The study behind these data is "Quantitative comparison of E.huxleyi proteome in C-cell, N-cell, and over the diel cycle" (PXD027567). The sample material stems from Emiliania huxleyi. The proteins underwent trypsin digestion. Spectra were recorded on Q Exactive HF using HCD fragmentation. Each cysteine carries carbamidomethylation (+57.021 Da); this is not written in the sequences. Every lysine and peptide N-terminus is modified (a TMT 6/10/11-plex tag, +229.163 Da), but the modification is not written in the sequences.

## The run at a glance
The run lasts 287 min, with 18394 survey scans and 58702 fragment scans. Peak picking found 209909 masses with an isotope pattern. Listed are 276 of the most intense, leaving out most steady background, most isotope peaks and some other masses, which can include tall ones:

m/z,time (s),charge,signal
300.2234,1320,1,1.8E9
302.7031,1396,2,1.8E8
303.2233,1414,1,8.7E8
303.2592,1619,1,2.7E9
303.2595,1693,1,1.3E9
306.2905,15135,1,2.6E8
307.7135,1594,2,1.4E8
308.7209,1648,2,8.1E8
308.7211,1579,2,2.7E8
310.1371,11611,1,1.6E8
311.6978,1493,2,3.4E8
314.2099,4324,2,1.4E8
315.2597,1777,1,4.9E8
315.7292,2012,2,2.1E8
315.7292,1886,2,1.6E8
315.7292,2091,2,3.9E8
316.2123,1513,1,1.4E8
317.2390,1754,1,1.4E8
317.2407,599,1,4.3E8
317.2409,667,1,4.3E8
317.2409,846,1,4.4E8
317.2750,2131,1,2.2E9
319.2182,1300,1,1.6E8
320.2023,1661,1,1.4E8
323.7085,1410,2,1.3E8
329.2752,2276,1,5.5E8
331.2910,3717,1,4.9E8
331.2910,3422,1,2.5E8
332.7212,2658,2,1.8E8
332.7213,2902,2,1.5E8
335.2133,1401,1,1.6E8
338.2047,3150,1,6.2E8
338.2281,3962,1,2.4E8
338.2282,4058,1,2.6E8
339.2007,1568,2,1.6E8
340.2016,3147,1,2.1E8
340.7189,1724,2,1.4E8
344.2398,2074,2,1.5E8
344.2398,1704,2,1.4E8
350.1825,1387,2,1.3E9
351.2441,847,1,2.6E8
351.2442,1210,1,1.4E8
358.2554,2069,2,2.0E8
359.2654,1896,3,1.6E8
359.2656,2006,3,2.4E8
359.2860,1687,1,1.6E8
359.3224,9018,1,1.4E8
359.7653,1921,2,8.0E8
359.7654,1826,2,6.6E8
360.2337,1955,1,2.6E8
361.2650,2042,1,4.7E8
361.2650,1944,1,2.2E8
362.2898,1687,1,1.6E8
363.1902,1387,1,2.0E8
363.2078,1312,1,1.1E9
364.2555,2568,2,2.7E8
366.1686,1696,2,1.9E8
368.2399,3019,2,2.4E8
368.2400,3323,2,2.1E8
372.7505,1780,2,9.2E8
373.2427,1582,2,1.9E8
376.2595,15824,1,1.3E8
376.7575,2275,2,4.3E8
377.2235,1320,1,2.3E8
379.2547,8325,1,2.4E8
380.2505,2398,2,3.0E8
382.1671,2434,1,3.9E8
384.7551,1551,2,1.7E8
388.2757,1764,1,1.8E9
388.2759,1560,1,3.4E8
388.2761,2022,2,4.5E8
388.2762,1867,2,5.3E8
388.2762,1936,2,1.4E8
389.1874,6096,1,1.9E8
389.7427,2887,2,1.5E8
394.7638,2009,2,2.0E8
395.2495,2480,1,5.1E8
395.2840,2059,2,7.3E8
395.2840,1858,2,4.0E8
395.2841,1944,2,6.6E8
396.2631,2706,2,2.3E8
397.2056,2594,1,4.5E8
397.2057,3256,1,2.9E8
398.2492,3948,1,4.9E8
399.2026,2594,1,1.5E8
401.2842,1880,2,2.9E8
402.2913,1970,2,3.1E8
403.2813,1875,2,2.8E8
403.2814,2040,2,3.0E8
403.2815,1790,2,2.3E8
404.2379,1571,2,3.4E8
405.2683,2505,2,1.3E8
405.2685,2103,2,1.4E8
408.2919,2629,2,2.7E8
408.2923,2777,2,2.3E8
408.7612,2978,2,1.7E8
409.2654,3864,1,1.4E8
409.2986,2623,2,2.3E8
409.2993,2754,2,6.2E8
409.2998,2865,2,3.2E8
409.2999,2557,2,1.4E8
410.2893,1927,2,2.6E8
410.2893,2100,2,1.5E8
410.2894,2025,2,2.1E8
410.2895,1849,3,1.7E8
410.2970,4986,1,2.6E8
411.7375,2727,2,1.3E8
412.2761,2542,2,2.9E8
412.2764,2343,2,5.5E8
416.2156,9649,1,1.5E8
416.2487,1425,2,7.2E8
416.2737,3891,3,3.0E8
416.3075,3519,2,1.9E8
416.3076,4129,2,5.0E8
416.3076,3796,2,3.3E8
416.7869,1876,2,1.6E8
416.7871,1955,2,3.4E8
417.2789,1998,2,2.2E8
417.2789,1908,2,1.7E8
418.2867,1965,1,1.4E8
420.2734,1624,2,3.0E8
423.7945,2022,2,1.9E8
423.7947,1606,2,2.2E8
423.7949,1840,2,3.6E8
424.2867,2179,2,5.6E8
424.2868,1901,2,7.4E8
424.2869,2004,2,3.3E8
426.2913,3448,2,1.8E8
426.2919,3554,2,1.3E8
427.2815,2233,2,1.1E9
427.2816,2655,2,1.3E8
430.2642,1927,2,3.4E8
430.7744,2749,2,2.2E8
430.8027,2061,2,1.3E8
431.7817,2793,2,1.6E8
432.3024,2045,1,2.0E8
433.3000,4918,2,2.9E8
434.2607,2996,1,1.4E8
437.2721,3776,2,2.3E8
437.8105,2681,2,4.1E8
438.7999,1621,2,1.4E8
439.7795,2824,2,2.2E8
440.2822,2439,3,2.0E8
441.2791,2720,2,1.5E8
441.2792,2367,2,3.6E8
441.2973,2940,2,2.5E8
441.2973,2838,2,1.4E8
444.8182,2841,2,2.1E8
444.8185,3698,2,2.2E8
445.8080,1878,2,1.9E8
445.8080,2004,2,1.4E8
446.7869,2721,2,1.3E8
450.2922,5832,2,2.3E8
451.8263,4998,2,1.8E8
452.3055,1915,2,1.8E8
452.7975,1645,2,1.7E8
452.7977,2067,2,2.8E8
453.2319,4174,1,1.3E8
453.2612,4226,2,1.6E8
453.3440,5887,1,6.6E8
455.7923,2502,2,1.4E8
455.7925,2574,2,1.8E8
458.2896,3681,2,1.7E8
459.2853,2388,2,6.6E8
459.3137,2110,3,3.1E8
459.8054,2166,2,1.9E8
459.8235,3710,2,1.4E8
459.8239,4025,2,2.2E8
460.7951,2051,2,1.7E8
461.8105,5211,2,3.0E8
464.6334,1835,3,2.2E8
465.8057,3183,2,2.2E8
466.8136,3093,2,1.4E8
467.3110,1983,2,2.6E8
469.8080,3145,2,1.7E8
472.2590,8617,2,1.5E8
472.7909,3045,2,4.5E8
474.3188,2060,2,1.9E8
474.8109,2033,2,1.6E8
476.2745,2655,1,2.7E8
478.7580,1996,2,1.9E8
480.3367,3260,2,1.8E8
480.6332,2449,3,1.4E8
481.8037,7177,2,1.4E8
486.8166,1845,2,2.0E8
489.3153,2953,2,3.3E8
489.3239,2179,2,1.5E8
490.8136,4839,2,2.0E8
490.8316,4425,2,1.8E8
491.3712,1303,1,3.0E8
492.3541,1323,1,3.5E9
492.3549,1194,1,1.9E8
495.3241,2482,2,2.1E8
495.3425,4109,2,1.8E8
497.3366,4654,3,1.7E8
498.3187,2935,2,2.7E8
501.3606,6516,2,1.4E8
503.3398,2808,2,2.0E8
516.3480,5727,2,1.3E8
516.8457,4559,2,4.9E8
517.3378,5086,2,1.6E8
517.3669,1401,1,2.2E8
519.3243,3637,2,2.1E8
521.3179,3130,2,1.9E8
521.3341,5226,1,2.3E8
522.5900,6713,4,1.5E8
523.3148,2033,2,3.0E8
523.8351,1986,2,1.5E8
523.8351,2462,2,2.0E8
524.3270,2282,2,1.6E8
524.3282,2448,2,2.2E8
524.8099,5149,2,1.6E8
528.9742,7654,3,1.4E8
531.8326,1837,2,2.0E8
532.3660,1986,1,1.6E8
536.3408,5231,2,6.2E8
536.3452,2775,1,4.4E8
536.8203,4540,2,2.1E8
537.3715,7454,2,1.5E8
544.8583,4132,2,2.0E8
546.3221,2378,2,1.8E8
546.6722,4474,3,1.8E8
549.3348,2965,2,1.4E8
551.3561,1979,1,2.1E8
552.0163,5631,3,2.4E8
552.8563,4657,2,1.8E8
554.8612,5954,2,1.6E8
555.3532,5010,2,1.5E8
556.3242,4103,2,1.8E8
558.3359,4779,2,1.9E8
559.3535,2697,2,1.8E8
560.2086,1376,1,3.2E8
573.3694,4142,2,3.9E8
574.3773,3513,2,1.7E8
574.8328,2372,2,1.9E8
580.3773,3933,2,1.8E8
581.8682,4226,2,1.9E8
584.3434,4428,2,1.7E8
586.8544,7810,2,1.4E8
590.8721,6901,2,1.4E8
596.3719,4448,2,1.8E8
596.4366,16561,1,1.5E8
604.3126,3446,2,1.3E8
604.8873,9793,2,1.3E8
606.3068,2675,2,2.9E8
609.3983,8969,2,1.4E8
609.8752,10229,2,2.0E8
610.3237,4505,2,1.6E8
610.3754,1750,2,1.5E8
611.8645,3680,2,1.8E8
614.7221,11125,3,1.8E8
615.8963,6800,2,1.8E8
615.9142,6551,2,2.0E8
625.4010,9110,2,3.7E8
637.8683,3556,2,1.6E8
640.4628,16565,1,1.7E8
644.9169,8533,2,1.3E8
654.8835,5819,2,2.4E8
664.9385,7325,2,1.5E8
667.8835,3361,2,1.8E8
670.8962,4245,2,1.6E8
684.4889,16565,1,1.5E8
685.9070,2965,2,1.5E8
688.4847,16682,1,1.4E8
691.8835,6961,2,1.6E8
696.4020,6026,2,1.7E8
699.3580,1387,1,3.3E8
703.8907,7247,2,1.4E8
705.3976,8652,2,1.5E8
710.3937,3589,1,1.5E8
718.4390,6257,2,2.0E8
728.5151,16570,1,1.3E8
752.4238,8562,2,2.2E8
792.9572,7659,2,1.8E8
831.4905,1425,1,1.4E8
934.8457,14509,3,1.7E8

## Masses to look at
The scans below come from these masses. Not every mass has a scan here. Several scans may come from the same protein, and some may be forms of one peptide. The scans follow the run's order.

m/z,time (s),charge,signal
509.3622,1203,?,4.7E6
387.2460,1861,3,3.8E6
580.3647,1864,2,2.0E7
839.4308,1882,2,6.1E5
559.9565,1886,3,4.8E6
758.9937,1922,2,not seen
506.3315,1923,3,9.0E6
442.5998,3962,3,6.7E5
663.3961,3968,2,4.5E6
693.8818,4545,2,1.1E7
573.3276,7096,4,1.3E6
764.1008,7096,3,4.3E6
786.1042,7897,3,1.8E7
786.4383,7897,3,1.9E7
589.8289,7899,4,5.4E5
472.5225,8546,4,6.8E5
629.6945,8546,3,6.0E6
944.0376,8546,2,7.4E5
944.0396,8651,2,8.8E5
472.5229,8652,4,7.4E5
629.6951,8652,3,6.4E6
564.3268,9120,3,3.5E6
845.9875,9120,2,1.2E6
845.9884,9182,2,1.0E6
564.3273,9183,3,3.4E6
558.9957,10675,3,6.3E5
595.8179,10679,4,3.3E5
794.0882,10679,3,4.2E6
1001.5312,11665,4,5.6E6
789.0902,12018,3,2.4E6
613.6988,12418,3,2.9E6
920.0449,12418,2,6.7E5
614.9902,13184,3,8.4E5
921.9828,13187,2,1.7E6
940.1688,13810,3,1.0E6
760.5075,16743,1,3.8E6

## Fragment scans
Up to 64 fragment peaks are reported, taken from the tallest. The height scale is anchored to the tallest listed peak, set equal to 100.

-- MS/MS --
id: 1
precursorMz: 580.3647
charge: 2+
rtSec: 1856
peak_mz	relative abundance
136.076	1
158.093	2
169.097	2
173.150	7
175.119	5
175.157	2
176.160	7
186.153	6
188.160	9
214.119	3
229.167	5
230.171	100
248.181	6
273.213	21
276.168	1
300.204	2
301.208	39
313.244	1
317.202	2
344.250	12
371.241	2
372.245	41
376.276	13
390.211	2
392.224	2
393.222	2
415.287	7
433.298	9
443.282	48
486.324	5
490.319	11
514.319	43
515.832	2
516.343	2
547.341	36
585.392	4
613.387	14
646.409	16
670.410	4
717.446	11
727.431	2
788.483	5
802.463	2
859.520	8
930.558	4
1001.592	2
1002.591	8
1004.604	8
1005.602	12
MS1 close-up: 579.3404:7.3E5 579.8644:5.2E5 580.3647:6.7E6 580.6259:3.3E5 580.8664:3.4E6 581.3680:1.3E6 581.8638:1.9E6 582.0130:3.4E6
Putative peptide: AAAAVGGGK (0.99)
From: Malonyl-CoA:ACP transacylase [] (EMIHUDRAFT_62772, R1FGL6)
Interpreted peaks:
ion	m/z
AAA internal	214.12
cleaved tag	230.17
a1+	273.21
b1+	301.21
a2+	344.25
b2+	372.25
y1+	376.28
a3+	415.29
y2+	433.30
b3+	443.28
a4+	486.32
y3+	490.32
b4+	514.32
y4+	547.34
a5+	585.39
b5+	613.39
y5+	646.41
b6+	670.41
y6+	717.45
b7+	727.43
y7+	788.48
y8+	859.52

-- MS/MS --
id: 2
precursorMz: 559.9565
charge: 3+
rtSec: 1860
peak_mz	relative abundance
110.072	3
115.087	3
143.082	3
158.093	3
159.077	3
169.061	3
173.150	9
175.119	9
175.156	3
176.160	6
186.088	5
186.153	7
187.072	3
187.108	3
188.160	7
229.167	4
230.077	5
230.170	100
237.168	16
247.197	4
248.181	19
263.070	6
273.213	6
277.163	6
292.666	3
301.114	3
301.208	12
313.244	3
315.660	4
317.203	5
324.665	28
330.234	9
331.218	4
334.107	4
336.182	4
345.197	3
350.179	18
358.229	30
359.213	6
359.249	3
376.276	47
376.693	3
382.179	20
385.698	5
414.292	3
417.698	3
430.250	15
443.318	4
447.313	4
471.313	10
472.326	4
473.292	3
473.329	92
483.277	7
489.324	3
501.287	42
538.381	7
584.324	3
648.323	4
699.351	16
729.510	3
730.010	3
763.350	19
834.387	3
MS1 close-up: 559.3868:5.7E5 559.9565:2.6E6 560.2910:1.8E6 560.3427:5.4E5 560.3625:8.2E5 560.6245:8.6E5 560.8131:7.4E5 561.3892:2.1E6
Putative peptide: AEAM[Oxidation]DAAANDPK (0.99)
From: Malonyl-CoA:ACP transacylase [] (EMIHUDRAFT_62772, R1FGL6)
Interpreted peaks:
ion	m/z
cleaved tag	230.17
y2++	237.17
a1+	273.21
AND internal	301.11
b1+	301.21
AM[Oxidation]D internal	334.11
y1-NH3+	359.25
y1+	376.28
b2+	430.25
a3+	473.29
y2+	473.33
b3-H2O+	483.28
b3+	501.29
b4-CH4SO+	584.32
b4+	648.32
b5-CH4SO+	699.35
b5+	763.35
b6+	834.39

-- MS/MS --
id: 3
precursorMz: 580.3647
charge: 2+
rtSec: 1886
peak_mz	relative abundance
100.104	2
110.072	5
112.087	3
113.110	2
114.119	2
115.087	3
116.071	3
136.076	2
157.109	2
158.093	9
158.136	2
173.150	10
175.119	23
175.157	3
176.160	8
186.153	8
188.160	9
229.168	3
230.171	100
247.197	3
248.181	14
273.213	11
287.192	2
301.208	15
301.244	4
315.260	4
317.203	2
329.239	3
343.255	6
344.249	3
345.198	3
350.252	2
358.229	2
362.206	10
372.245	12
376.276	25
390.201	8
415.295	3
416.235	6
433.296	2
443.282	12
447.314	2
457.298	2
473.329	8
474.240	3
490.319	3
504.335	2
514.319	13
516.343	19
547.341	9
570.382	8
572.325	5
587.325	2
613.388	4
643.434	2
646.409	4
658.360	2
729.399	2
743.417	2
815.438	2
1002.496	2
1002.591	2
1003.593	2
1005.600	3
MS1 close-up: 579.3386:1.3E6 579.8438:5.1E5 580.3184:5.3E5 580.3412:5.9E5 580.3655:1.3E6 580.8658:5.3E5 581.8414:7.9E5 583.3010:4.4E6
The same precursor as scan 1. The peaks in common include that scan's b3+, b4+, b5+, y1+, y2+, y3+, y4+ and y5+.
Putative peptide: AAAAVGGGK (0.99)
From: Malonyl-CoA:ACP transacylase [] (EMIHUDRAFT_62772, R1FGL6)
Interpreted peaks:
ion	m/z
cleaved tag	230.17
a1+	273.21
b1+	301.21
a2+	344.25
b2+	372.25
y1+	376.28
y2+	433.30
b3+	443.28
y3+	490.32
b4+	514.32
y4+	547.34
b5+	613.39
y5+	646.41

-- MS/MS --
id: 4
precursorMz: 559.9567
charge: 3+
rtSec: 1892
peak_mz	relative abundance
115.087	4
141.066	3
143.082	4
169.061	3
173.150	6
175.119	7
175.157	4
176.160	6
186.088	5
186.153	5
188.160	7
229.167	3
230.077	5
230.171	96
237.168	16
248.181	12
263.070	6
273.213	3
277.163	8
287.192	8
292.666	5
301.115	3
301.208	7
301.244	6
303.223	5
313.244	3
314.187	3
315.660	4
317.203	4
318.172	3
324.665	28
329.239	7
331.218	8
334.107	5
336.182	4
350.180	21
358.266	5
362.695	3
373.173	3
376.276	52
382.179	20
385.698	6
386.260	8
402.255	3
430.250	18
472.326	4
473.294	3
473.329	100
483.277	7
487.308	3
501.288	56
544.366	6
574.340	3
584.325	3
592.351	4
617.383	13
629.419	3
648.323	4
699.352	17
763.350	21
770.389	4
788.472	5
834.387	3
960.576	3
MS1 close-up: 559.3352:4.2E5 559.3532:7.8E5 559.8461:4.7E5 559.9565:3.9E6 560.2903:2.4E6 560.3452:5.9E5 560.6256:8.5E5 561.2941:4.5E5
The same precursor as scan 2. The peaks in common include that scan's b2+, b3+, b4+, b5+, b6+, y1+, y2+ and y2++.
Putative peptide: AEAM[Oxidation]DAAANDPK (0.99)
From: Malonyl-CoA:ACP transacylase [] (EMIHUDRAFT_62772, R1FGL6)
Interpreted peaks:
ion	m/z
AA-CO internal	115.09
AA internal	143.08
AN internal	186.09
ND internal	230.08
cleaved tag	230.17
y2++	237.17
M[Oxidation]D internal	263.07
a1+	273.21
AND internal	301.12
b1+	301.21
AM[Oxidation]D internal	334.11
y1-H2O+	358.27
y1+	376.28
a2+	402.26
b2+	430.25
a3+	473.29
y2+	473.33
b3-H2O+	483.28
b3+	501.29
b4-CH4SO+	584.33
b4+	648.32
b5-CH4SO+	699.35
b5+	763.35
b6-CH4SO+	770.39
b6+	834.39

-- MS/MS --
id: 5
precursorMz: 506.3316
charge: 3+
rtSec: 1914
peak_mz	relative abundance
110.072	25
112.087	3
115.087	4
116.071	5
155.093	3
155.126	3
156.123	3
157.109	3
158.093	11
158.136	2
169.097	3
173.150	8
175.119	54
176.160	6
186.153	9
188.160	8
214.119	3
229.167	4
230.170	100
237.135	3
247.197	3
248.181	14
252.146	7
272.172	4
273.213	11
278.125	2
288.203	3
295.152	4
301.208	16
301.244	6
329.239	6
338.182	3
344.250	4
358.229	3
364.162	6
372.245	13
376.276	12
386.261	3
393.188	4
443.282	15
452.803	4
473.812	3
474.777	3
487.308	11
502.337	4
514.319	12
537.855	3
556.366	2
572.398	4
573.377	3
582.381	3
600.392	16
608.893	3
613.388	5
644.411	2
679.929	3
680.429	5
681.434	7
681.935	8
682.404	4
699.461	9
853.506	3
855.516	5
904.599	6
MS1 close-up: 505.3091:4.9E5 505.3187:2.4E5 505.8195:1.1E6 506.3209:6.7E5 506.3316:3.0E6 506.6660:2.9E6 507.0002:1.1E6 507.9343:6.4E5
Relative to scan 1, the neutral mass is about 357.26 Da heavier. The peaks in common include scan 1's b1+, b2+, b3+, b4+, b5+ and y1+. Shifted by that mass: scan 1's y4+ to 904.60 (y5+ here).
Putative peptide: AAAAVGGGKK (0.99)
From: Malonyl-CoA:ACP transacylase [] (EMIHUDRAFT_62772, R1FGL6)
Interpreted peaks:
ion	m/z
AAA internal	214.12
cleaved tag	230.17
a1+	273.21
b1+	301.21
a2+	344.25
b2+	372.25
y1+	376.28
b3+	443.28
y5++	452.80
y6++	502.34
b4+	514.32
y7++	537.86
y8++	573.38
y9++	608.89
b5+	613.39
y5+	904.60

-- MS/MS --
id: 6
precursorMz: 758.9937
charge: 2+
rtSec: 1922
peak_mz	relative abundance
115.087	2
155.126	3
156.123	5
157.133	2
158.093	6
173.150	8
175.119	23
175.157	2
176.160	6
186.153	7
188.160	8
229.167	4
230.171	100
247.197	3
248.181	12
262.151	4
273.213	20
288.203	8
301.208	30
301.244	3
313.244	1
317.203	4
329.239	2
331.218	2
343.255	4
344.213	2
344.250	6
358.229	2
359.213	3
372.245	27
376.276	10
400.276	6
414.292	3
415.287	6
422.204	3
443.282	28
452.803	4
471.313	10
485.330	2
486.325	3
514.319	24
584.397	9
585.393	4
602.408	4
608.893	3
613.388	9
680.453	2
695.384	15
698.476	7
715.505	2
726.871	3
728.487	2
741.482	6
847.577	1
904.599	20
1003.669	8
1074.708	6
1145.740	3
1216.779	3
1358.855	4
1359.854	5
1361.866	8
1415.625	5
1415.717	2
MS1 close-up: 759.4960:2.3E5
Same neutral mass as scan 5, in a different charge state and at about the same time. Shared peaks include scan 5's b2+, b3+, b4+, b5+, y1+, y5+, y5++ and y9++.
Putative peptide: AAAAVGGGKK (0.99)
From: Malonyl-CoA:ACP transacylase [] (EMIHUDRAFT_62772, R1FGL6)
Interpreted peaks:
ion	m/z
cleaved tag	230.17
a1+	273.21
b1+	301.21
a2+	344.25
b2+	372.25
y1+	376.28
a3+	415.29
b3+	443.28
y5++	452.80
a4+	486.33
b4+	514.32
a5+	585.39
y9++	608.89
b5+	613.39
y4+	847.58
y5+	904.60
y6+	1003.67
y7+	1074.71
y8+	1145.74
y9+	1216.78

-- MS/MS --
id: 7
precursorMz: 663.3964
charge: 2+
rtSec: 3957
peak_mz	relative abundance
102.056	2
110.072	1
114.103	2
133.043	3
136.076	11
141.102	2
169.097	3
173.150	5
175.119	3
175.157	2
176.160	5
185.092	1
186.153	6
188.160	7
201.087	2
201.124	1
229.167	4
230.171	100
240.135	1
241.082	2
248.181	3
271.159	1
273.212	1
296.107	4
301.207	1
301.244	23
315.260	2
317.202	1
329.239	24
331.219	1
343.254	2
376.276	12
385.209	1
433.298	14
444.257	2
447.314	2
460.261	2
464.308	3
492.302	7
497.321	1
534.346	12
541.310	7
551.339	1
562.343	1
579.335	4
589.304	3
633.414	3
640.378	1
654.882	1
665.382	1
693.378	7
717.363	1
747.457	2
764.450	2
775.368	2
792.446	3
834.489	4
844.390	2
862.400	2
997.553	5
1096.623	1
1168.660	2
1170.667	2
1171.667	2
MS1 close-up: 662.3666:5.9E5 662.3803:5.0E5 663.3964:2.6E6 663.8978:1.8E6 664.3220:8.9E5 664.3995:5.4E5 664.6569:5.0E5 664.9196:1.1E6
Putative peptide: VYSNVTGK (0.99)
From: Malonyl-CoA:ACP transacylase [] (EMIHUDRAFT_62772, R1FGL6)
Interpreted peaks:
ion	m/z
Imm-Y	136.08
cleaved tag	230.17
a1+	301.24
b1+	329.24
y1+	376.28
y2+	433.30
a2+	464.31
b2+	492.30
y3+	534.35
a3+	551.34
b3+	579.34
y4+	633.41
precursor-NH3++	654.88
a4+	665.38
b4+	693.38
y5+	747.46
a5+	764.45
b5+	792.45
y6+	834.49
y7+	997.55

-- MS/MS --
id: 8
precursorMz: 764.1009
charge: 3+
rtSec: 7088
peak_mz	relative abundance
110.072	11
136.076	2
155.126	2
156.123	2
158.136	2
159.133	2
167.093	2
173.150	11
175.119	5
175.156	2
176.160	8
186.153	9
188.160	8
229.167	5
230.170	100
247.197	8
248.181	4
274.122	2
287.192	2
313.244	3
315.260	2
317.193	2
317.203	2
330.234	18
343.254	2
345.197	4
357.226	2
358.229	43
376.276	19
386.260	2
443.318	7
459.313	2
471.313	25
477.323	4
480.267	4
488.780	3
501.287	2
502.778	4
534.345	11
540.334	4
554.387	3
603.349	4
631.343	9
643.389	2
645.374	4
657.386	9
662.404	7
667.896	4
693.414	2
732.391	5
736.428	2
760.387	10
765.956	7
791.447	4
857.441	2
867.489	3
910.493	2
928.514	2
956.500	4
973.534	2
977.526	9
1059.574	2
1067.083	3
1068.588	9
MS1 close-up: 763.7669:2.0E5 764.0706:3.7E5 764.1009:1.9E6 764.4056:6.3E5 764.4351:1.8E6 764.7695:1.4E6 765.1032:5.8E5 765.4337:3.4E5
Putative peptide: QLCEPVKWEQGTK (0.99)
From: Malonyl-CoA:ACP transacylase [] (EMIHUDRAFT_62772, R1FGL6)
Interpreted peaks:
ion	m/z
cleaved tag	230.17
LC internal	274.12
a1+	330.23
b1+	358.23
y1+	376.28
a2+	443.32
y2-H2O+	459.31
b2+	471.31
y2+	477.32
y3+	534.35
PVK internal	554.39
a3+	603.35
b3+	631.34
y4-NH3+	645.37
b7++	657.39
y4+	662.40
y7++	667.90
a4+	732.39
b4+	760.39
y9++	765.96
y5+	791.45
b5+	857.44
y11++	910.49
a6+	928.51
b6+	956.50
y6+	977.53

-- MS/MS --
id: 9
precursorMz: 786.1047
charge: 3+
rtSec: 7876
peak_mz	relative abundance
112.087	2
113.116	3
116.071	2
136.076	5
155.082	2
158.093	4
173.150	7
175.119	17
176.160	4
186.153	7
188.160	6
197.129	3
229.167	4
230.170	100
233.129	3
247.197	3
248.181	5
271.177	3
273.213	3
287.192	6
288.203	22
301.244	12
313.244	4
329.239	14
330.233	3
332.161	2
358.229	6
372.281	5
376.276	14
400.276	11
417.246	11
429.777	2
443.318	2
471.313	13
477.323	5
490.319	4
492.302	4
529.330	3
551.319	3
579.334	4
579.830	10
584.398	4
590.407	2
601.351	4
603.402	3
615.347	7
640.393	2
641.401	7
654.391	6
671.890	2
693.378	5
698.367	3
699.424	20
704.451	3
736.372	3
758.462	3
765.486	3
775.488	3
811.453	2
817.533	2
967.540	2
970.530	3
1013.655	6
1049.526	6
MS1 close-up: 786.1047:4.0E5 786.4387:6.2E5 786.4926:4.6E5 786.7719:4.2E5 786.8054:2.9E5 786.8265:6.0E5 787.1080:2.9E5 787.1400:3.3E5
Relative to scan 7, this peptide measures about 1030.51 Da heavier. Recurring here: that scan's b1+, b2+, b3+ and b4+.
Putative peptide: VYSNVTGKPYASVDEIR (0.99)
From: Malonyl-CoA:ACP transacylase [] (EMIHUDRAFT_62772, R1FGL6)
Interpreted peaks:
ion	m/z
Imm-R-NH3	112.09
Imm-Y	136.08
y1-NH3+	158.09
y1+	175.12
cleaved tag	230.17
y2-NH3+	271.18
y2+	288.20
a1+	301.24
b1+	329.24
PYA internal	332.16
y3+	417.25
b2+	492.30
b3+	579.33
b8++	654.39
b4+	693.38
b11-NH3++	811.45
b14++	970.53
y9+	1049.53

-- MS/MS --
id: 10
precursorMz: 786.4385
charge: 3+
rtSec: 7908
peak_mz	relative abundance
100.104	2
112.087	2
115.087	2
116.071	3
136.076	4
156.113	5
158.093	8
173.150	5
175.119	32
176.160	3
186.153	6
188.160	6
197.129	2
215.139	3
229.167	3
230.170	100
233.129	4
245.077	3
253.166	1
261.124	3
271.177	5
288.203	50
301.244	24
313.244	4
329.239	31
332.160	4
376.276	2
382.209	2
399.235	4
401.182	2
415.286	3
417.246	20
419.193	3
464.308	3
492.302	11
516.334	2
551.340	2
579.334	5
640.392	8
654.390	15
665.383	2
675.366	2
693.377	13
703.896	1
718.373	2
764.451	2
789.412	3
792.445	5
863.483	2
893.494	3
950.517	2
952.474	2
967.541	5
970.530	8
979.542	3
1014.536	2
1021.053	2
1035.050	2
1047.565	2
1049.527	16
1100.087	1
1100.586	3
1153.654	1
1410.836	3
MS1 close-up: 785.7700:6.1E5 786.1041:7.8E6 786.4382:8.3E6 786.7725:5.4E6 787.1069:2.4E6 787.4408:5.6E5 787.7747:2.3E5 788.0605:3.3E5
Putative peptide: VYSNVTGKPYASVDEIR selected as M+1 (0.99)
From: Malonyl-CoA:ACP transacylase [] (EMIHUDRAFT_62772, R1FGL6)
Interpreted peaks:
ion	m/z
Imm-R-NH3	112.09
Imm-Y	136.08
y1-NH3+	158.09
y1+	175.12
cleaved tag	230.17
PY-CO internal	233.13
DE internal	245.08
PY internal	261.12
y2-NH3+	271.18
y2+	288.20
a1+	301.24
b1+	329.24
PYA internal	332.16
y3-H2O+	399.24
GK internal	415.29
y3+	417.25
PYAS internal	419.19
a2+	464.31
b2+	492.30
TGK internal	516.33
a3+	551.34
b3+	579.33
b8++	654.39
a4+	665.38
b4-H2O+	675.37
b4+	693.38
y10++	703.90
y6+	718.37
a5+	764.45
y7+	789.41
b5+	792.45
b12++	863.48
b6+	893.49
b7+	950.52
y8+	952.47
b14++	970.53
y16++	1014.54
b15++	1035.05
y9+	1049.53

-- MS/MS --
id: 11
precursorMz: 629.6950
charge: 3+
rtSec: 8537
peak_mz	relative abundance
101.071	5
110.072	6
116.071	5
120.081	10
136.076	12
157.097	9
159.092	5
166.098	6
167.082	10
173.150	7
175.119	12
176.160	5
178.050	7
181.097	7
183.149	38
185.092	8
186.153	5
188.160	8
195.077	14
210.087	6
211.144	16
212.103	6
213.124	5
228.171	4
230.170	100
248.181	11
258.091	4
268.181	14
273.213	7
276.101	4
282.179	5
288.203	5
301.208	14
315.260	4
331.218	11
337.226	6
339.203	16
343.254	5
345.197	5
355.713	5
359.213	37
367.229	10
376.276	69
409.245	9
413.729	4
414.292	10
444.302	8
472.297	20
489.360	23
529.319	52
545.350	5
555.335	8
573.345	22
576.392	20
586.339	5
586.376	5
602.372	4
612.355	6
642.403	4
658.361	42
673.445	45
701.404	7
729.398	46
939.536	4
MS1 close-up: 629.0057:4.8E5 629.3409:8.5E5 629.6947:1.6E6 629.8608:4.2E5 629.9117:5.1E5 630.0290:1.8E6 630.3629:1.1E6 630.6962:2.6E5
Putative peptide: ALDEAPIQM[Oxidation]PSIK (0.99)
From: Malonyl-CoA:ACP transacylase [] (EMIHUDRAFT_62772, R1FGL6)
Interpreted peaks:
ion	m/z
Imm-Q	101.07
cleaved tag	230.17
a1+	273.21
API internal	282.18
b1+	301.21
y4++	337.23
PIQ internal	339.20
y1+	376.28
b2+	414.29
y2+	489.36
b3+	529.32
y3+	576.39
b4+	658.36
y4+	673.45
a5+	701.40
b5+	729.40
b7+	939.54

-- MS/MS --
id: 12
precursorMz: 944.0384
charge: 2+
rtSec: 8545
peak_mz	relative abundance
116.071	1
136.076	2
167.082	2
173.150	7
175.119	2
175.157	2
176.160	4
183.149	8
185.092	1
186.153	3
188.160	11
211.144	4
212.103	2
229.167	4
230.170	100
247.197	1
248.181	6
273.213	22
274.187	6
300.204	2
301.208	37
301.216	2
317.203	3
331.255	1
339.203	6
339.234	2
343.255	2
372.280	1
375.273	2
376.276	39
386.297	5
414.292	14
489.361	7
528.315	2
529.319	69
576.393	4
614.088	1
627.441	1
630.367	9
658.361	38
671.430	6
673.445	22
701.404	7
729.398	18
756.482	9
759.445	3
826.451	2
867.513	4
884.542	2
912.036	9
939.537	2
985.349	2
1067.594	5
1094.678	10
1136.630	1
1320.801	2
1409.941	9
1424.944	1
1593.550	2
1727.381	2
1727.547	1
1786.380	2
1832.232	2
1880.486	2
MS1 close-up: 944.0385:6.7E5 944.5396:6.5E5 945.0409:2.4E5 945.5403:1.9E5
Same neutral mass as scan 11, in a different charge state and at about the same time. Recurring here: scan 11's b3+, b4+, b5+, b7+, y1+, y2+, y3+ and y4+.
Putative peptide: ALDEAPIQM[Oxidation]PSIK (0.99)
From: Malonyl-CoA:ACP transacylase [] (EMIHUDRAFT_62772, R1FGL6)
Interpreted peaks:
ion	m/z
PS-H2O internal	167.08
PI-CO internal	183.15
PS internal	185.09
PI internal	211.14
cleaved tag	230.17
a1+	273.21
b1+	301.21
PIQ internal	339.20
y1+	376.28
a2+	386.30
b2+	414.29
y2+	489.36
b3+	529.32
y3+	576.39
a4+	630.37
b4+	658.36
y4+	673.45
a5+	701.40
b5+	729.40
y5-CH4SO+	756.48
b6+	826.45
y6-CH4SO+	884.54
precursor-CH4SO++	912.04
b7+	939.54
b8+	1067.59
y8-CH4SO+	1094.68

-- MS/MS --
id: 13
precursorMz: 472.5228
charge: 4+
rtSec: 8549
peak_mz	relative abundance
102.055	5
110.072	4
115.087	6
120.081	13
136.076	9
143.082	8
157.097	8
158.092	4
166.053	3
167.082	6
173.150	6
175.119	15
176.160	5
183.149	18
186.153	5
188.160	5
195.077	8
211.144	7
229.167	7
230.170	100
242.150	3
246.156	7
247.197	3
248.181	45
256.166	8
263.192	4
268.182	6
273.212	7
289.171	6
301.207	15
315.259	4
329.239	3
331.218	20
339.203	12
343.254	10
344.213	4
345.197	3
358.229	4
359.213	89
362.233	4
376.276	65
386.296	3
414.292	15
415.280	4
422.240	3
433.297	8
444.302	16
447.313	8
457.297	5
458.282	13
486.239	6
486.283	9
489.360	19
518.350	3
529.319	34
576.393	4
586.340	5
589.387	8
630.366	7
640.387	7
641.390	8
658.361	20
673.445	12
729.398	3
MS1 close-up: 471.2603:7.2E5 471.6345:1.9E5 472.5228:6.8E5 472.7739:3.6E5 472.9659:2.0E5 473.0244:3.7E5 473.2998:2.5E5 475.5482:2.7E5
Same neutral mass as scan 12, in a different charge state and at about the same time. Shared peaks include scan 12's b2+, b3+, b4+, b5+, y1+, y2+, y3+ and y4+.
Putative peptide: ALDEAPIQM[Oxidation]PSIK (0.99)
From: Malonyl-CoA:ACP transacylase [] (EMIHUDRAFT_62772, R1FGL6)
Interpreted peaks:
ion	m/z
Imm-E	102.06
cleaved tag	230.17
a1+	273.21
b1+	301.21
PIQ internal	339.20
y1+	376.28
a2+	386.30
b2+	414.29
PIQM[Oxidation] internal	486.24
y2+	489.36
b3+	529.32
y3+	576.39
a4+	630.37
b4+	658.36
y4+	673.45
b5+	729.40

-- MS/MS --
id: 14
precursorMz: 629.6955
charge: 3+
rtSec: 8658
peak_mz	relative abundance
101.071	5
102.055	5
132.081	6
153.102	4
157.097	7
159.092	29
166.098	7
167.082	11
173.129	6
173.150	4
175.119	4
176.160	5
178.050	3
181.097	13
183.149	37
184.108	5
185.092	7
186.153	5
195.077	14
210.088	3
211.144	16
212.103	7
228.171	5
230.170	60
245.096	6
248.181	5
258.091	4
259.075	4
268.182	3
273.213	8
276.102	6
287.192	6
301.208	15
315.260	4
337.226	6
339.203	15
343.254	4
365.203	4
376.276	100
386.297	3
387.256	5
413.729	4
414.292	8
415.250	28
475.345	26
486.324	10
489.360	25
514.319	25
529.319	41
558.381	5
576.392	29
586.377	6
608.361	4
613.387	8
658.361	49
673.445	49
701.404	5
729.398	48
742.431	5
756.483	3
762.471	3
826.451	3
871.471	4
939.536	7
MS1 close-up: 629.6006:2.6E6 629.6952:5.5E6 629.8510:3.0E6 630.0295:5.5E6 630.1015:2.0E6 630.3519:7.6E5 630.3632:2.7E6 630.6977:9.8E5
Same precursor as scan 11, but 2 min later. Shared peaks include that scan's b4+, b5+, b7+, y1+, y2+, y3+, y4+ and y4++.
Putative peptide: ALDEAPIQM[Oxidation]PSIK (0.99)
From: Malonyl-CoA:ACP transacylase [] (EMIHUDRAFT_62772, R1FGL6)
Interpreted peaks:
ion	m/z
Imm-Q	101.07
Imm-E	102.06
PS-CO internal	157.10
PS-H2O internal	167.08
PI-CO internal	183.15
PS internal	185.09
PI internal	211.14
cleaved tag	230.17
M[Oxidation]P internal	245.10
a1+	273.21
QM[Oxidation] internal	276.10
b1+	301.21
y4++	337.23
PIQ internal	339.20
y1+	376.28
a2+	386.30
b2+	414.29
y2+	489.36
b3+	529.32
y3-H2O+	558.38
y3+	576.39
precursor-CH4SO+++	608.36
b4+	658.36
y4+	673.45
a5+	701.40
b5+	729.40
y5-CH4SO+	756.48
b6+	826.45
b7+	939.54

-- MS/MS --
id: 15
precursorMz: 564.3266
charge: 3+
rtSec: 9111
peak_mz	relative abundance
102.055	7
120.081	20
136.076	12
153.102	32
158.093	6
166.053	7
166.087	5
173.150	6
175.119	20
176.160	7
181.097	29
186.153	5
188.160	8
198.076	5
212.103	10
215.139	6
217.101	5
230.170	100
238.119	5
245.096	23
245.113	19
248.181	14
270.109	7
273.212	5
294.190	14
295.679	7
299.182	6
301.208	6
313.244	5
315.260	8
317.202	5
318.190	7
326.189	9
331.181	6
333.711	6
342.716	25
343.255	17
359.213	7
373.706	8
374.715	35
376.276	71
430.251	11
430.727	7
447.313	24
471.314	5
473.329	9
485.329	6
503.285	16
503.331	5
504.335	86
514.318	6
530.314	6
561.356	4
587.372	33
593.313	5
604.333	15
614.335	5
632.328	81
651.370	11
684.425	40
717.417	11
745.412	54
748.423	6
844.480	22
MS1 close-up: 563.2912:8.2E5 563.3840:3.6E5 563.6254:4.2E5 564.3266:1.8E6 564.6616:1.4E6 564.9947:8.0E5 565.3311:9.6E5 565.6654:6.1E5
Putative peptide: LCEIVVPM[Oxidation]GAK (0.99)
From: Malonyl-CoA:ACP transacylase [] (EMIHUDRAFT_62772, R1FGL6)
Interpreted peaks:
ion	m/z
Imm-E	102.06
PM[Oxidation]-CO internal	217.10
cleaved tag	230.17
PM[Oxidation] internal	245.10
y4-CH4SO++	294.19
a1+	315.26
y4++	326.19
y5-CH4SO++	342.72
b1+	343.26
y5++	374.72
y1+	376.28
y2+	447.31
b2+	503.29
y3+	504.34
y4-CH4SO+	587.37
a3+	604.33
b3+	632.33
y4+	651.37
y5-CH4SO+	684.43
a4+	717.42
b4+	745.41
y5+	748.42
b5+	844.48

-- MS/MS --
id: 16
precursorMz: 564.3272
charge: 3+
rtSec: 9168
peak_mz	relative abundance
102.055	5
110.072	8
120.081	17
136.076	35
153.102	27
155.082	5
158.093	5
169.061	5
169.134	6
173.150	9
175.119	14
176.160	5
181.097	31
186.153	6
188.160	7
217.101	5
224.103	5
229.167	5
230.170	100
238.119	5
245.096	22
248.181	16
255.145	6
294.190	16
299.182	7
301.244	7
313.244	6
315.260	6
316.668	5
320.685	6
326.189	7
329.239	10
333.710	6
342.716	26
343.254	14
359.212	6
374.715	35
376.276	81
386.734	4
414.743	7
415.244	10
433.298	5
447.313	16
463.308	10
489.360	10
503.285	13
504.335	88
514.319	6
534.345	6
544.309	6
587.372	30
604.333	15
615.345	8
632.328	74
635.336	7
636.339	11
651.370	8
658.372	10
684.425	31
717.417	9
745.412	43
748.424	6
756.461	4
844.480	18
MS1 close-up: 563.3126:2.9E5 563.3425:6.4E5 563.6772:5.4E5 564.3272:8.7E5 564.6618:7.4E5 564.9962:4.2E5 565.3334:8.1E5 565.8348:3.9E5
The same precursor as scan 15. Shared peaks include scan 15's b5+, y1+, y2+, y3+, y4+, y4++, y5+ and y5++.
Putative peptide: LCEIVVPM[Oxidation]GAK (0.99)
From: Malonyl-CoA:ACP transacylase [] (EMIHUDRAFT_62772, R1FGL6)
Interpreted peaks:
ion	m/z
Imm-E	102.06
PM[Oxidation]-CO internal	217.10
cleaved tag	230.17
PM[Oxidation] internal	245.10
y4-CH4SO++	294.19
a1+	315.26
y4++	326.19
y5-CH4SO++	342.72
b1+	343.25
y5++	374.72
y1+	376.28
y2+	447.31
b2+	503.29
y3+	504.34
y4-CH4SO+	587.37
a3+	604.33
b3+	632.33
y4+	651.37
y5-CH4SO+	684.43
a4+	717.42
b4+	745.41
y5+	748.42
b5+	844.48

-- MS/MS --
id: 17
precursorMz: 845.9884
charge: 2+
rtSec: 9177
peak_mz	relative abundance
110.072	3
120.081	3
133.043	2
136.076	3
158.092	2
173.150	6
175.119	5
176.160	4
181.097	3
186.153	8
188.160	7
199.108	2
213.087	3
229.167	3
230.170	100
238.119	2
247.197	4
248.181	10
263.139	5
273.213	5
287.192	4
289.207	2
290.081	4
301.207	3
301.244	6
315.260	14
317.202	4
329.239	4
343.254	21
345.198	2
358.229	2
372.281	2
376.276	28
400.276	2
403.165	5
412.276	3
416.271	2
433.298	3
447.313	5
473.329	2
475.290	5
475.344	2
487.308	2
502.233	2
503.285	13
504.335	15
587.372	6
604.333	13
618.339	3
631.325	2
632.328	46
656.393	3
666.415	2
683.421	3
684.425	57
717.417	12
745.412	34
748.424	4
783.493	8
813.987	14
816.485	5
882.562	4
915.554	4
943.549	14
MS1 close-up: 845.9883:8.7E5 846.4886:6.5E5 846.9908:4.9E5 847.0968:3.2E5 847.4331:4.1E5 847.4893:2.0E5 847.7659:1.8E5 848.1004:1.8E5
Same neutral mass as scan 16, in a different charge state and at about the same time. Recurring here: scan 16's b1+, b2+, b3+, b4+, y1+, y2+, y3+ and y5+.
Putative peptide: LCEIVVPM[Oxidation]GAK (0.99)
From: Malonyl-CoA:ACP transacylase [] (EMIHUDRAFT_62772, R1FGL6)
Interpreted peaks:
ion	m/z
Imm-C(cam)	133.04
cleaved tag	230.17
a1+	315.26
b1+	343.25
y1+	376.28
CEI internal	403.17
y2+	447.31
a2+	475.29
y3-NH3+	487.31
CEIV internal	502.23
b2+	503.29
y3+	504.34
y4-CH4SO+	587.37
a3+	604.33
b3+	632.33
y5-CH4SO+	684.43
a4+	717.42
b4+	745.41
y5+	748.42
y6-CH4SO+	783.49
precursor-CH4SO++	813.99
y7-CH4SO+	882.56
a6+	915.55
b6+	943.55

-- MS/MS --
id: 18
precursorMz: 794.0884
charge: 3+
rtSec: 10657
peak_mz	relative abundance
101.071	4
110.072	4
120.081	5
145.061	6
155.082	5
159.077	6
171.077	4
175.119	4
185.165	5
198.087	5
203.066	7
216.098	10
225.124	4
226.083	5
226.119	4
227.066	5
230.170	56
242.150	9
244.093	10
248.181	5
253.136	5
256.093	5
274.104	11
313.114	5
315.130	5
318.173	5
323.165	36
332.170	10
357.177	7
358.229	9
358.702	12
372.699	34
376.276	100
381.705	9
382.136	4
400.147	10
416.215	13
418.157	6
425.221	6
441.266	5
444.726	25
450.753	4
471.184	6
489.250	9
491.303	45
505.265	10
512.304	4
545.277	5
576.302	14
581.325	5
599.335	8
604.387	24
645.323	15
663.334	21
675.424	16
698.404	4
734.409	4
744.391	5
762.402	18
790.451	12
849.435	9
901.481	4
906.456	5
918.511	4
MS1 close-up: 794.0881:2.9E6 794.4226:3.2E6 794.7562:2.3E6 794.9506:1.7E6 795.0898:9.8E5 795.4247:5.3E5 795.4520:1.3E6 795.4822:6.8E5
Putative peptide: GAM[Oxidation]ASVSGASDAVLQDALDK (0.99)
From: Malonyl-CoA:ACP transacylase [] (EMIHUDRAFT_62772, R1FGL6)
Interpreted peaks:
ion	m/z
Imm-Q	101.07
SG internal	145.06
AS internal	159.08
SGA-H2O internal	198.09
SD internal	203.07
SGA internal	216.10
cleaved tag	230.17
LQ internal	242.15
QD internal	244.09
ASD-H2O internal	256.09
ASD internal	274.10
QDA internal	315.13
LQD internal	357.18
b2+	358.23
y1+	376.28
b3-CH4SO+	441.27
y6-H2O++	450.75
y2+	491.30
b3+	505.27
b4-CH4SO+	512.30
b4+	576.30
b5-CH4SO+	599.34
y3+	604.39
b5-H2O+	645.32
b5+	663.33
y4+	675.42
b6-CH4SO+	698.40
a6+	734.41
b6-H2O+	744.39
b6+	762.40
y5+	790.45
b7+	849.44
y6-NH3+	901.48
b8+	906.46
y6+	918.51

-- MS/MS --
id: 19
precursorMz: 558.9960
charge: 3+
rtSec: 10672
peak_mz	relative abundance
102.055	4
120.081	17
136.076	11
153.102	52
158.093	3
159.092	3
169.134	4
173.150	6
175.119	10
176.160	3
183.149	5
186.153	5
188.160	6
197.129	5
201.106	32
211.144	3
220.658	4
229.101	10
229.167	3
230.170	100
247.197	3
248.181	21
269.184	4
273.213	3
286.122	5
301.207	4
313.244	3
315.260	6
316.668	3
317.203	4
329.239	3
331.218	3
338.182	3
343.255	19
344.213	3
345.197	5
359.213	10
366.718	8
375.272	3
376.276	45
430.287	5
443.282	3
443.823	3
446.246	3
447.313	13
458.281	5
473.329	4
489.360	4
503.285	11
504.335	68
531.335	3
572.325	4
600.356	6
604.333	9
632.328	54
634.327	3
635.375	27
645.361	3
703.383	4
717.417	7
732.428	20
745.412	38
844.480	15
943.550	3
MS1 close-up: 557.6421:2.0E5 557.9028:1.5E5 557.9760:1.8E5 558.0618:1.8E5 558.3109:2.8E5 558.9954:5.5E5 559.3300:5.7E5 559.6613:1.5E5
Compared with scan 15, the neutral mass is about 15.99 Da lighter. Shared peaks include scan 15's b1+, b2+, b3+, b4+, b5+, y1+, y2+ and y3+. Shifted by that mass, divided by the ion's charge: scan 15's y4+ to 635.38, y5+ to 732.43, y5++ to 366.72.
Putative peptide: LCEIVVPMGAK (0.99)
From: Malonyl-CoA:ACP transacylase [] (EMIHUDRAFT_62772, R1FGL6)
Interpreted peaks:
ion	m/z
Imm-E	102.06
VP-CO internal	169.13
VP internal	197.13
PM-CO internal	201.11
PM internal	229.10
cleaved tag	230.17
PMG internal	286.12
a1+	315.26
b1+	343.26
y5++	366.72
y1+	376.28
y2-NH3+	430.29
y2+	447.31
b2+	503.29
y3+	504.34
a3+	604.33
b3+	632.33
y4+	635.38
a4+	717.42
y5+	732.43
b4+	745.41
b5+	844.48
b6+	943.55

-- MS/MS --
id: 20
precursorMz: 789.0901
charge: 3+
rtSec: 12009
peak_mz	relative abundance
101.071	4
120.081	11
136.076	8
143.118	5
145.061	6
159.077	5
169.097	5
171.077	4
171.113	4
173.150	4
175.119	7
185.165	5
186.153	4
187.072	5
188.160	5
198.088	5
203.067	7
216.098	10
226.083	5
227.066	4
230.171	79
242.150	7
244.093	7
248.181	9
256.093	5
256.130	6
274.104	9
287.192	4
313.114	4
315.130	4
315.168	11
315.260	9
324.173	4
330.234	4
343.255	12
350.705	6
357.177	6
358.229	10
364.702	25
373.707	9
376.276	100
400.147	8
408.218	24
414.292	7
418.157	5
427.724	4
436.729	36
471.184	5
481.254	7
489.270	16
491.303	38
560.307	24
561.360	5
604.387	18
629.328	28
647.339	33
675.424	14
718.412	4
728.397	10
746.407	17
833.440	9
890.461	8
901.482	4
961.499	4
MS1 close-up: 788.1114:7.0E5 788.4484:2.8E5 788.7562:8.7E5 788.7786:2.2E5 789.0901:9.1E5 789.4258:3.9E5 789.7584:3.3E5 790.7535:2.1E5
Putative peptide: GAMASVSGASDAVLQDALDK selected as M+1 (0.99)
From: Malonyl-CoA:ACP transacylase [] (EMIHUDRAFT_62772, R1FGL6)
Interpreted peaks:
ion	m/z
Imm-Q	101.07
AV-CO internal	143.12
SG internal	145.06
AS internal	159.08
AV internal	171.11
DA internal	187.07
SGA-H2O internal	198.09
SD internal	203.07
SGA internal	216.10
cleaved tag	230.17
LQ internal	242.15
QD internal	244.09
ASD-H2O internal	256.09
ASD internal	274.10
b1+	287.19
QDA internal	315.13
VSGA internal	315.17
a2+	330.23
LQD internal	357.18
b2+	358.23
y1+	376.28
b3+	489.27
y2+	491.30
b4+	560.31
y3+	604.39
b5-H2O+	629.33
b5+	647.34
y4+	675.42
a6+	718.41
b6-H2O+	728.40
b6+	746.41
b7+	833.44
b8+	890.46
y6-NH3+	901.48
b9+	961.50

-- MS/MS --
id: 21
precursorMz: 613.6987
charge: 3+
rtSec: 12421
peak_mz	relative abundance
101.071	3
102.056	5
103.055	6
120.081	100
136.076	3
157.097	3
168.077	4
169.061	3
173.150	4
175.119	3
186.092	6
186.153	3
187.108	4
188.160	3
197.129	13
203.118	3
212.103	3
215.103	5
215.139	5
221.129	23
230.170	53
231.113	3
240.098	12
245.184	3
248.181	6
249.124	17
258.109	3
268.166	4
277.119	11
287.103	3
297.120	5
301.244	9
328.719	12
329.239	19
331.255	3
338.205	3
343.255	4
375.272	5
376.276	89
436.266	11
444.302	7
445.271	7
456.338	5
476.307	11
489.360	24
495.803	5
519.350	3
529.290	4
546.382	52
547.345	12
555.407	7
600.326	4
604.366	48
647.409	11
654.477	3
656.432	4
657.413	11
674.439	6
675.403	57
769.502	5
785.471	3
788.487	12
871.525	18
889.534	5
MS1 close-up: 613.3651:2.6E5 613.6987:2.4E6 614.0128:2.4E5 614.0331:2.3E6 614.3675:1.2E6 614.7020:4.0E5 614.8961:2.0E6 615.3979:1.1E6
Putative peptide: VFAGALTFEQGLK (0.99)
From: Malonyl-CoA:ACP transacylase [] (EMIHUDRAFT_62772, R1FGL6)
Interpreted peaks:
ion	m/z
Imm-Q	101.07
Imm-E	102.06
Imm-F	120.08
LT-H2O internal	197.13
LT internal	215.14
TF-CO internal	221.13
cleaved tag	230.17
TF-H2O internal	231.11
EQ-H2O internal	240.10
y2++	245.18
TF internal	249.12
EQ internal	258.11
FE internal	277.12
a1+	301.24
b1+	329.24
y1+	376.28
b2+	476.31
y2+	489.36
a3+	519.35
y3+	546.38
b3+	547.35
b4+	604.37
a5+	647.41
y4-H2O+	656.43
y4-NH3+	657.41
y4+	674.44
b5+	675.40
y5-H2O+	785.47
b6+	788.49
b7-H2O+	871.53
b7+	889.53

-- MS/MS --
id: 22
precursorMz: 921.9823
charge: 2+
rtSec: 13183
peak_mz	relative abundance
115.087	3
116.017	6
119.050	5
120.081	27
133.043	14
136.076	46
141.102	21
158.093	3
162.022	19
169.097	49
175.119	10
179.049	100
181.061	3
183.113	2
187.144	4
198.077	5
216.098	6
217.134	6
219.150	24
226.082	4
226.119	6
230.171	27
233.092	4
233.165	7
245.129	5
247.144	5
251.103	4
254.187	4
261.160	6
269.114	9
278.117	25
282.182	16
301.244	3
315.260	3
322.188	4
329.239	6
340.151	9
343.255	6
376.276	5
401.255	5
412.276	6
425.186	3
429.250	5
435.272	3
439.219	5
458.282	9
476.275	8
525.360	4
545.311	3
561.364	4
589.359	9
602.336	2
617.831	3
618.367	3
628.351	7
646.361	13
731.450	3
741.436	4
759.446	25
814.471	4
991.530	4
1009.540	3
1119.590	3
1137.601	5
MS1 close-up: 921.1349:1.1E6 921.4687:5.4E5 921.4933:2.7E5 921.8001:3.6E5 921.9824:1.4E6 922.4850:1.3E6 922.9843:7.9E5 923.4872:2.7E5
Putative peptide: LDSTLYSQPAIFVC (0.99)
From: Malonyl-CoA:ACP transacylase [] (EMIHUDRAFT_62772, R1FGL6)
Interpreted peaks:
ion	m/z
Imm-F	120.08
Imm-C(cam)	133.04
Imm-Y	136.08
PA-CO internal	141.10
PA internal	169.10
y1+	179.05
SQ internal	216.10
FV-CO internal	219.15
QP internal	226.12
cleaved tag	230.17
YS-H2O internal	233.09
IF-CO internal	233.17
FV internal	247.14
YS internal	251.10
IF internal	261.16
y2+	278.12
PAI internal	282.18
a1+	315.26
b1+	343.26
y3+	425.19
PAIF internal	429.25
b2+	458.28
b3+	545.31
a4+	618.37
b4-H2O+	628.35
b4+	646.36
a5+	731.45
b5-H2O+	741.44
b5+	759.45
b7-H2O+	991.53
b7+	1009.54
b8-H2O+	1119.59
b8+	1137.60

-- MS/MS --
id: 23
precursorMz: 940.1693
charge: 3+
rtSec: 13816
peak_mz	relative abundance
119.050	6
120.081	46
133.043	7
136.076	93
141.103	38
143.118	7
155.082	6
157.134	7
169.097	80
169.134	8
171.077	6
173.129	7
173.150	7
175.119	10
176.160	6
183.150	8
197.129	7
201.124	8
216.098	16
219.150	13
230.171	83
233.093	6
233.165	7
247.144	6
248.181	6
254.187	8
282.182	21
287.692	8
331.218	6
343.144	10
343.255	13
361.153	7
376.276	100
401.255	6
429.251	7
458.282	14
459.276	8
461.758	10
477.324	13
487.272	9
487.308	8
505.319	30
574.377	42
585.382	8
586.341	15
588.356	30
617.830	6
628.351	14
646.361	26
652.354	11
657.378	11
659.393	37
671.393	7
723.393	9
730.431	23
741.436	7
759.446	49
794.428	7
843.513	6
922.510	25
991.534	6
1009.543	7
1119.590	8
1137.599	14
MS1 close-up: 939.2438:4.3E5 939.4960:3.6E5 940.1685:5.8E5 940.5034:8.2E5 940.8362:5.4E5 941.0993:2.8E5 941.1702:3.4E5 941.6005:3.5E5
Relative to scan 22, the neutral mass is about 975.54 Da heavier. Shared peaks include scan 22's b1+, b2+, b4+, b5+, b7+ and b8+.
Putative peptide: LDSTLYSQPAIFVCSLAAM[Oxidation]EK (0.99)
From: Malonyl-CoA:ACP transacylase [] (EMIHUDRAFT_62772, R1FGL6)
Interpreted peaks:
ion	m/z
Imm-F	120.08
Imm-C(cam)	133.04
Imm-Y	136.08
PA-CO internal	141.10
PA internal	169.10
SL-CO internal	173.13
SL internal	201.12
SQ internal	216.10
FV-CO internal	219.15
cleaved tag	230.17
FV internal	247.14
PAI internal	282.18
CSL-H2O internal	343.14
b1+	343.26
CSL internal	361.15
y1+	376.28
PAIF internal	429.25
b2+	458.28
y2-H2O+	487.31
y2+	505.32
y3-CH4SO+	588.36
b4-H2O+	628.35
b4+	646.36
y3+	652.35
y4-CH4SO+	659.39
y4+	723.39
y5-CH4SO+	730.43
b5-H2O+	741.44
b5+	759.45
y5+	794.43
y6-CH4SO+	843.51
b6+	922.51
b7-H2O+	991.53
b7+	1009.54
b8-H2O+	1119.59
b8+	1137.60

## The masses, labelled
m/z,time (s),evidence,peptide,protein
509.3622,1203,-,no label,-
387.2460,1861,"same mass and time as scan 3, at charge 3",AAAAVGGGK,Malonyl-CoA:ACP transacylase [] (R1FGL6)
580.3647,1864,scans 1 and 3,AAAAVGGGK,Malonyl-CoA:ACP transacylase [] (R1FGL6)
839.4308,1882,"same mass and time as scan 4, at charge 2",AEAM[Oxidation]DAAANDPK,Malonyl-CoA:ACP transacylase [] (R1FGL6)
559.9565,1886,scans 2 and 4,AEAM[Oxidation]DAAANDPK,Malonyl-CoA:ACP transacylase [] (R1FGL6)
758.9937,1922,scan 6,AAAAVGGGKK,Malonyl-CoA:ACP transacylase [] (R1FGL6)
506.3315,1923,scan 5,AAAAVGGGKK,Malonyl-CoA:ACP transacylase [] (R1FGL6)
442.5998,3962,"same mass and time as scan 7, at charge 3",VYSNVTGK,Malonyl-CoA:ACP transacylase [] (R1FGL6)
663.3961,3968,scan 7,VYSNVTGK,Malonyl-CoA:ACP transacylase [] (R1FGL6)
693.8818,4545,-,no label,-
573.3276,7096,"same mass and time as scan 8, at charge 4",QLCEPVKWEQGTK,Malonyl-CoA:ACP transacylase [] (R1FGL6)
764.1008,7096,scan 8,QLCEPVKWEQGTK,Malonyl-CoA:ACP transacylase [] (R1FGL6)
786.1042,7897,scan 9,VYSNVTGKPYASVDEIR,Malonyl-CoA:ACP transacylase [] (R1FGL6)
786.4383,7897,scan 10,VYSNVTGKPYASVDEIR selected as M+1,Malonyl-CoA:ACP transacylase [] (R1FGL6)
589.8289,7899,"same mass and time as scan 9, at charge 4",VYSNVTGKPYASVDEIR,Malonyl-CoA:ACP transacylase [] (R1FGL6)
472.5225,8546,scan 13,ALDEAPIQM[Oxidation]PSIK,Malonyl-CoA:ACP transacylase [] (R1FGL6)
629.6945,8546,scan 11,ALDEAPIQM[Oxidation]PSIK,Malonyl-CoA:ACP transacylase [] (R1FGL6)
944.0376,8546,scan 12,ALDEAPIQM[Oxidation]PSIK,Malonyl-CoA:ACP transacylase [] (R1FGL6)
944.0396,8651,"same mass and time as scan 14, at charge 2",ALDEAPIQM[Oxidation]PSIK,Malonyl-CoA:ACP transacylase [] (R1FGL6)
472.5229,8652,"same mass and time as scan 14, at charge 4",ALDEAPIQM[Oxidation]PSIK,Malonyl-CoA:ACP transacylase [] (R1FGL6)
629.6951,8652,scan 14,ALDEAPIQM[Oxidation]PSIK,Malonyl-CoA:ACP transacylase [] (R1FGL6)
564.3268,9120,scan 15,LCEIVVPM[Oxidation]GAK,Malonyl-CoA:ACP transacylase [] (R1FGL6)
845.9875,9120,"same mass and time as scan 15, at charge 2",LCEIVVPM[Oxidation]GAK,Malonyl-CoA:ACP transacylase [] (R1FGL6)
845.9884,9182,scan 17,LCEIVVPM[Oxidation]GAK,Malonyl-CoA:ACP transacylase [] (R1FGL6)
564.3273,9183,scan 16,LCEIVVPM[Oxidation]GAK,Malonyl-CoA:ACP transacylase [] (R1FGL6)
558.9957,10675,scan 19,LCEIVVPMGAK,Malonyl-CoA:ACP transacylase [] (R1FGL6)
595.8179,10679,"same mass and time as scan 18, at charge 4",GAM[Oxidation]ASVSGASDAVLQDALDK,Malonyl-CoA:ACP transacylase [] (R1FGL6)
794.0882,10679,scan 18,GAM[Oxidation]ASVSGASDAVLQDALDK,Malonyl-CoA:ACP transacylase [] (R1FGL6)
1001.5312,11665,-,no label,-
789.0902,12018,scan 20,GAMASVSGASDAVLQDALDK selected as M+1,Malonyl-CoA:ACP transacylase [] (R1FGL6)
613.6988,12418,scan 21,VFAGALTFEQGLK,Malonyl-CoA:ACP transacylase [] (R1FGL6)
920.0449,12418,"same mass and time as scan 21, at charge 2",VFAGALTFEQGLK,Malonyl-CoA:ACP transacylase [] (R1FGL6)
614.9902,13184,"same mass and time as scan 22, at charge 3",LDSTLYSQPAIFVC,Malonyl-CoA:ACP transacylase [] (R1FGL6)
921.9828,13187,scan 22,LDSTLYSQPAIFVC,Malonyl-CoA:ACP transacylase [] (R1FGL6)
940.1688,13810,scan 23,LDSTLYSQPAIFVCSLAAM[Oxidation]EK,Malonyl-CoA:ACP transacylase [] (R1FGL6)
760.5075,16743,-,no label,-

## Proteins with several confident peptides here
- Scans 1, 2, 3, 4, 5, 6, 7, 8, 9, 10, 11, 12, 13, 14, 15, 16, 17, 18, 19, 20, 21, 22 and 23: 12 peptides of Malonyl-CoA:ACP transacylase [] (EMIHUDRAFT_62772, R1FGL6). These scans cover residues 114-134, 161-173, 179-190, 193-222, 246-256, 282-311 and 317-329 of its 368 residues.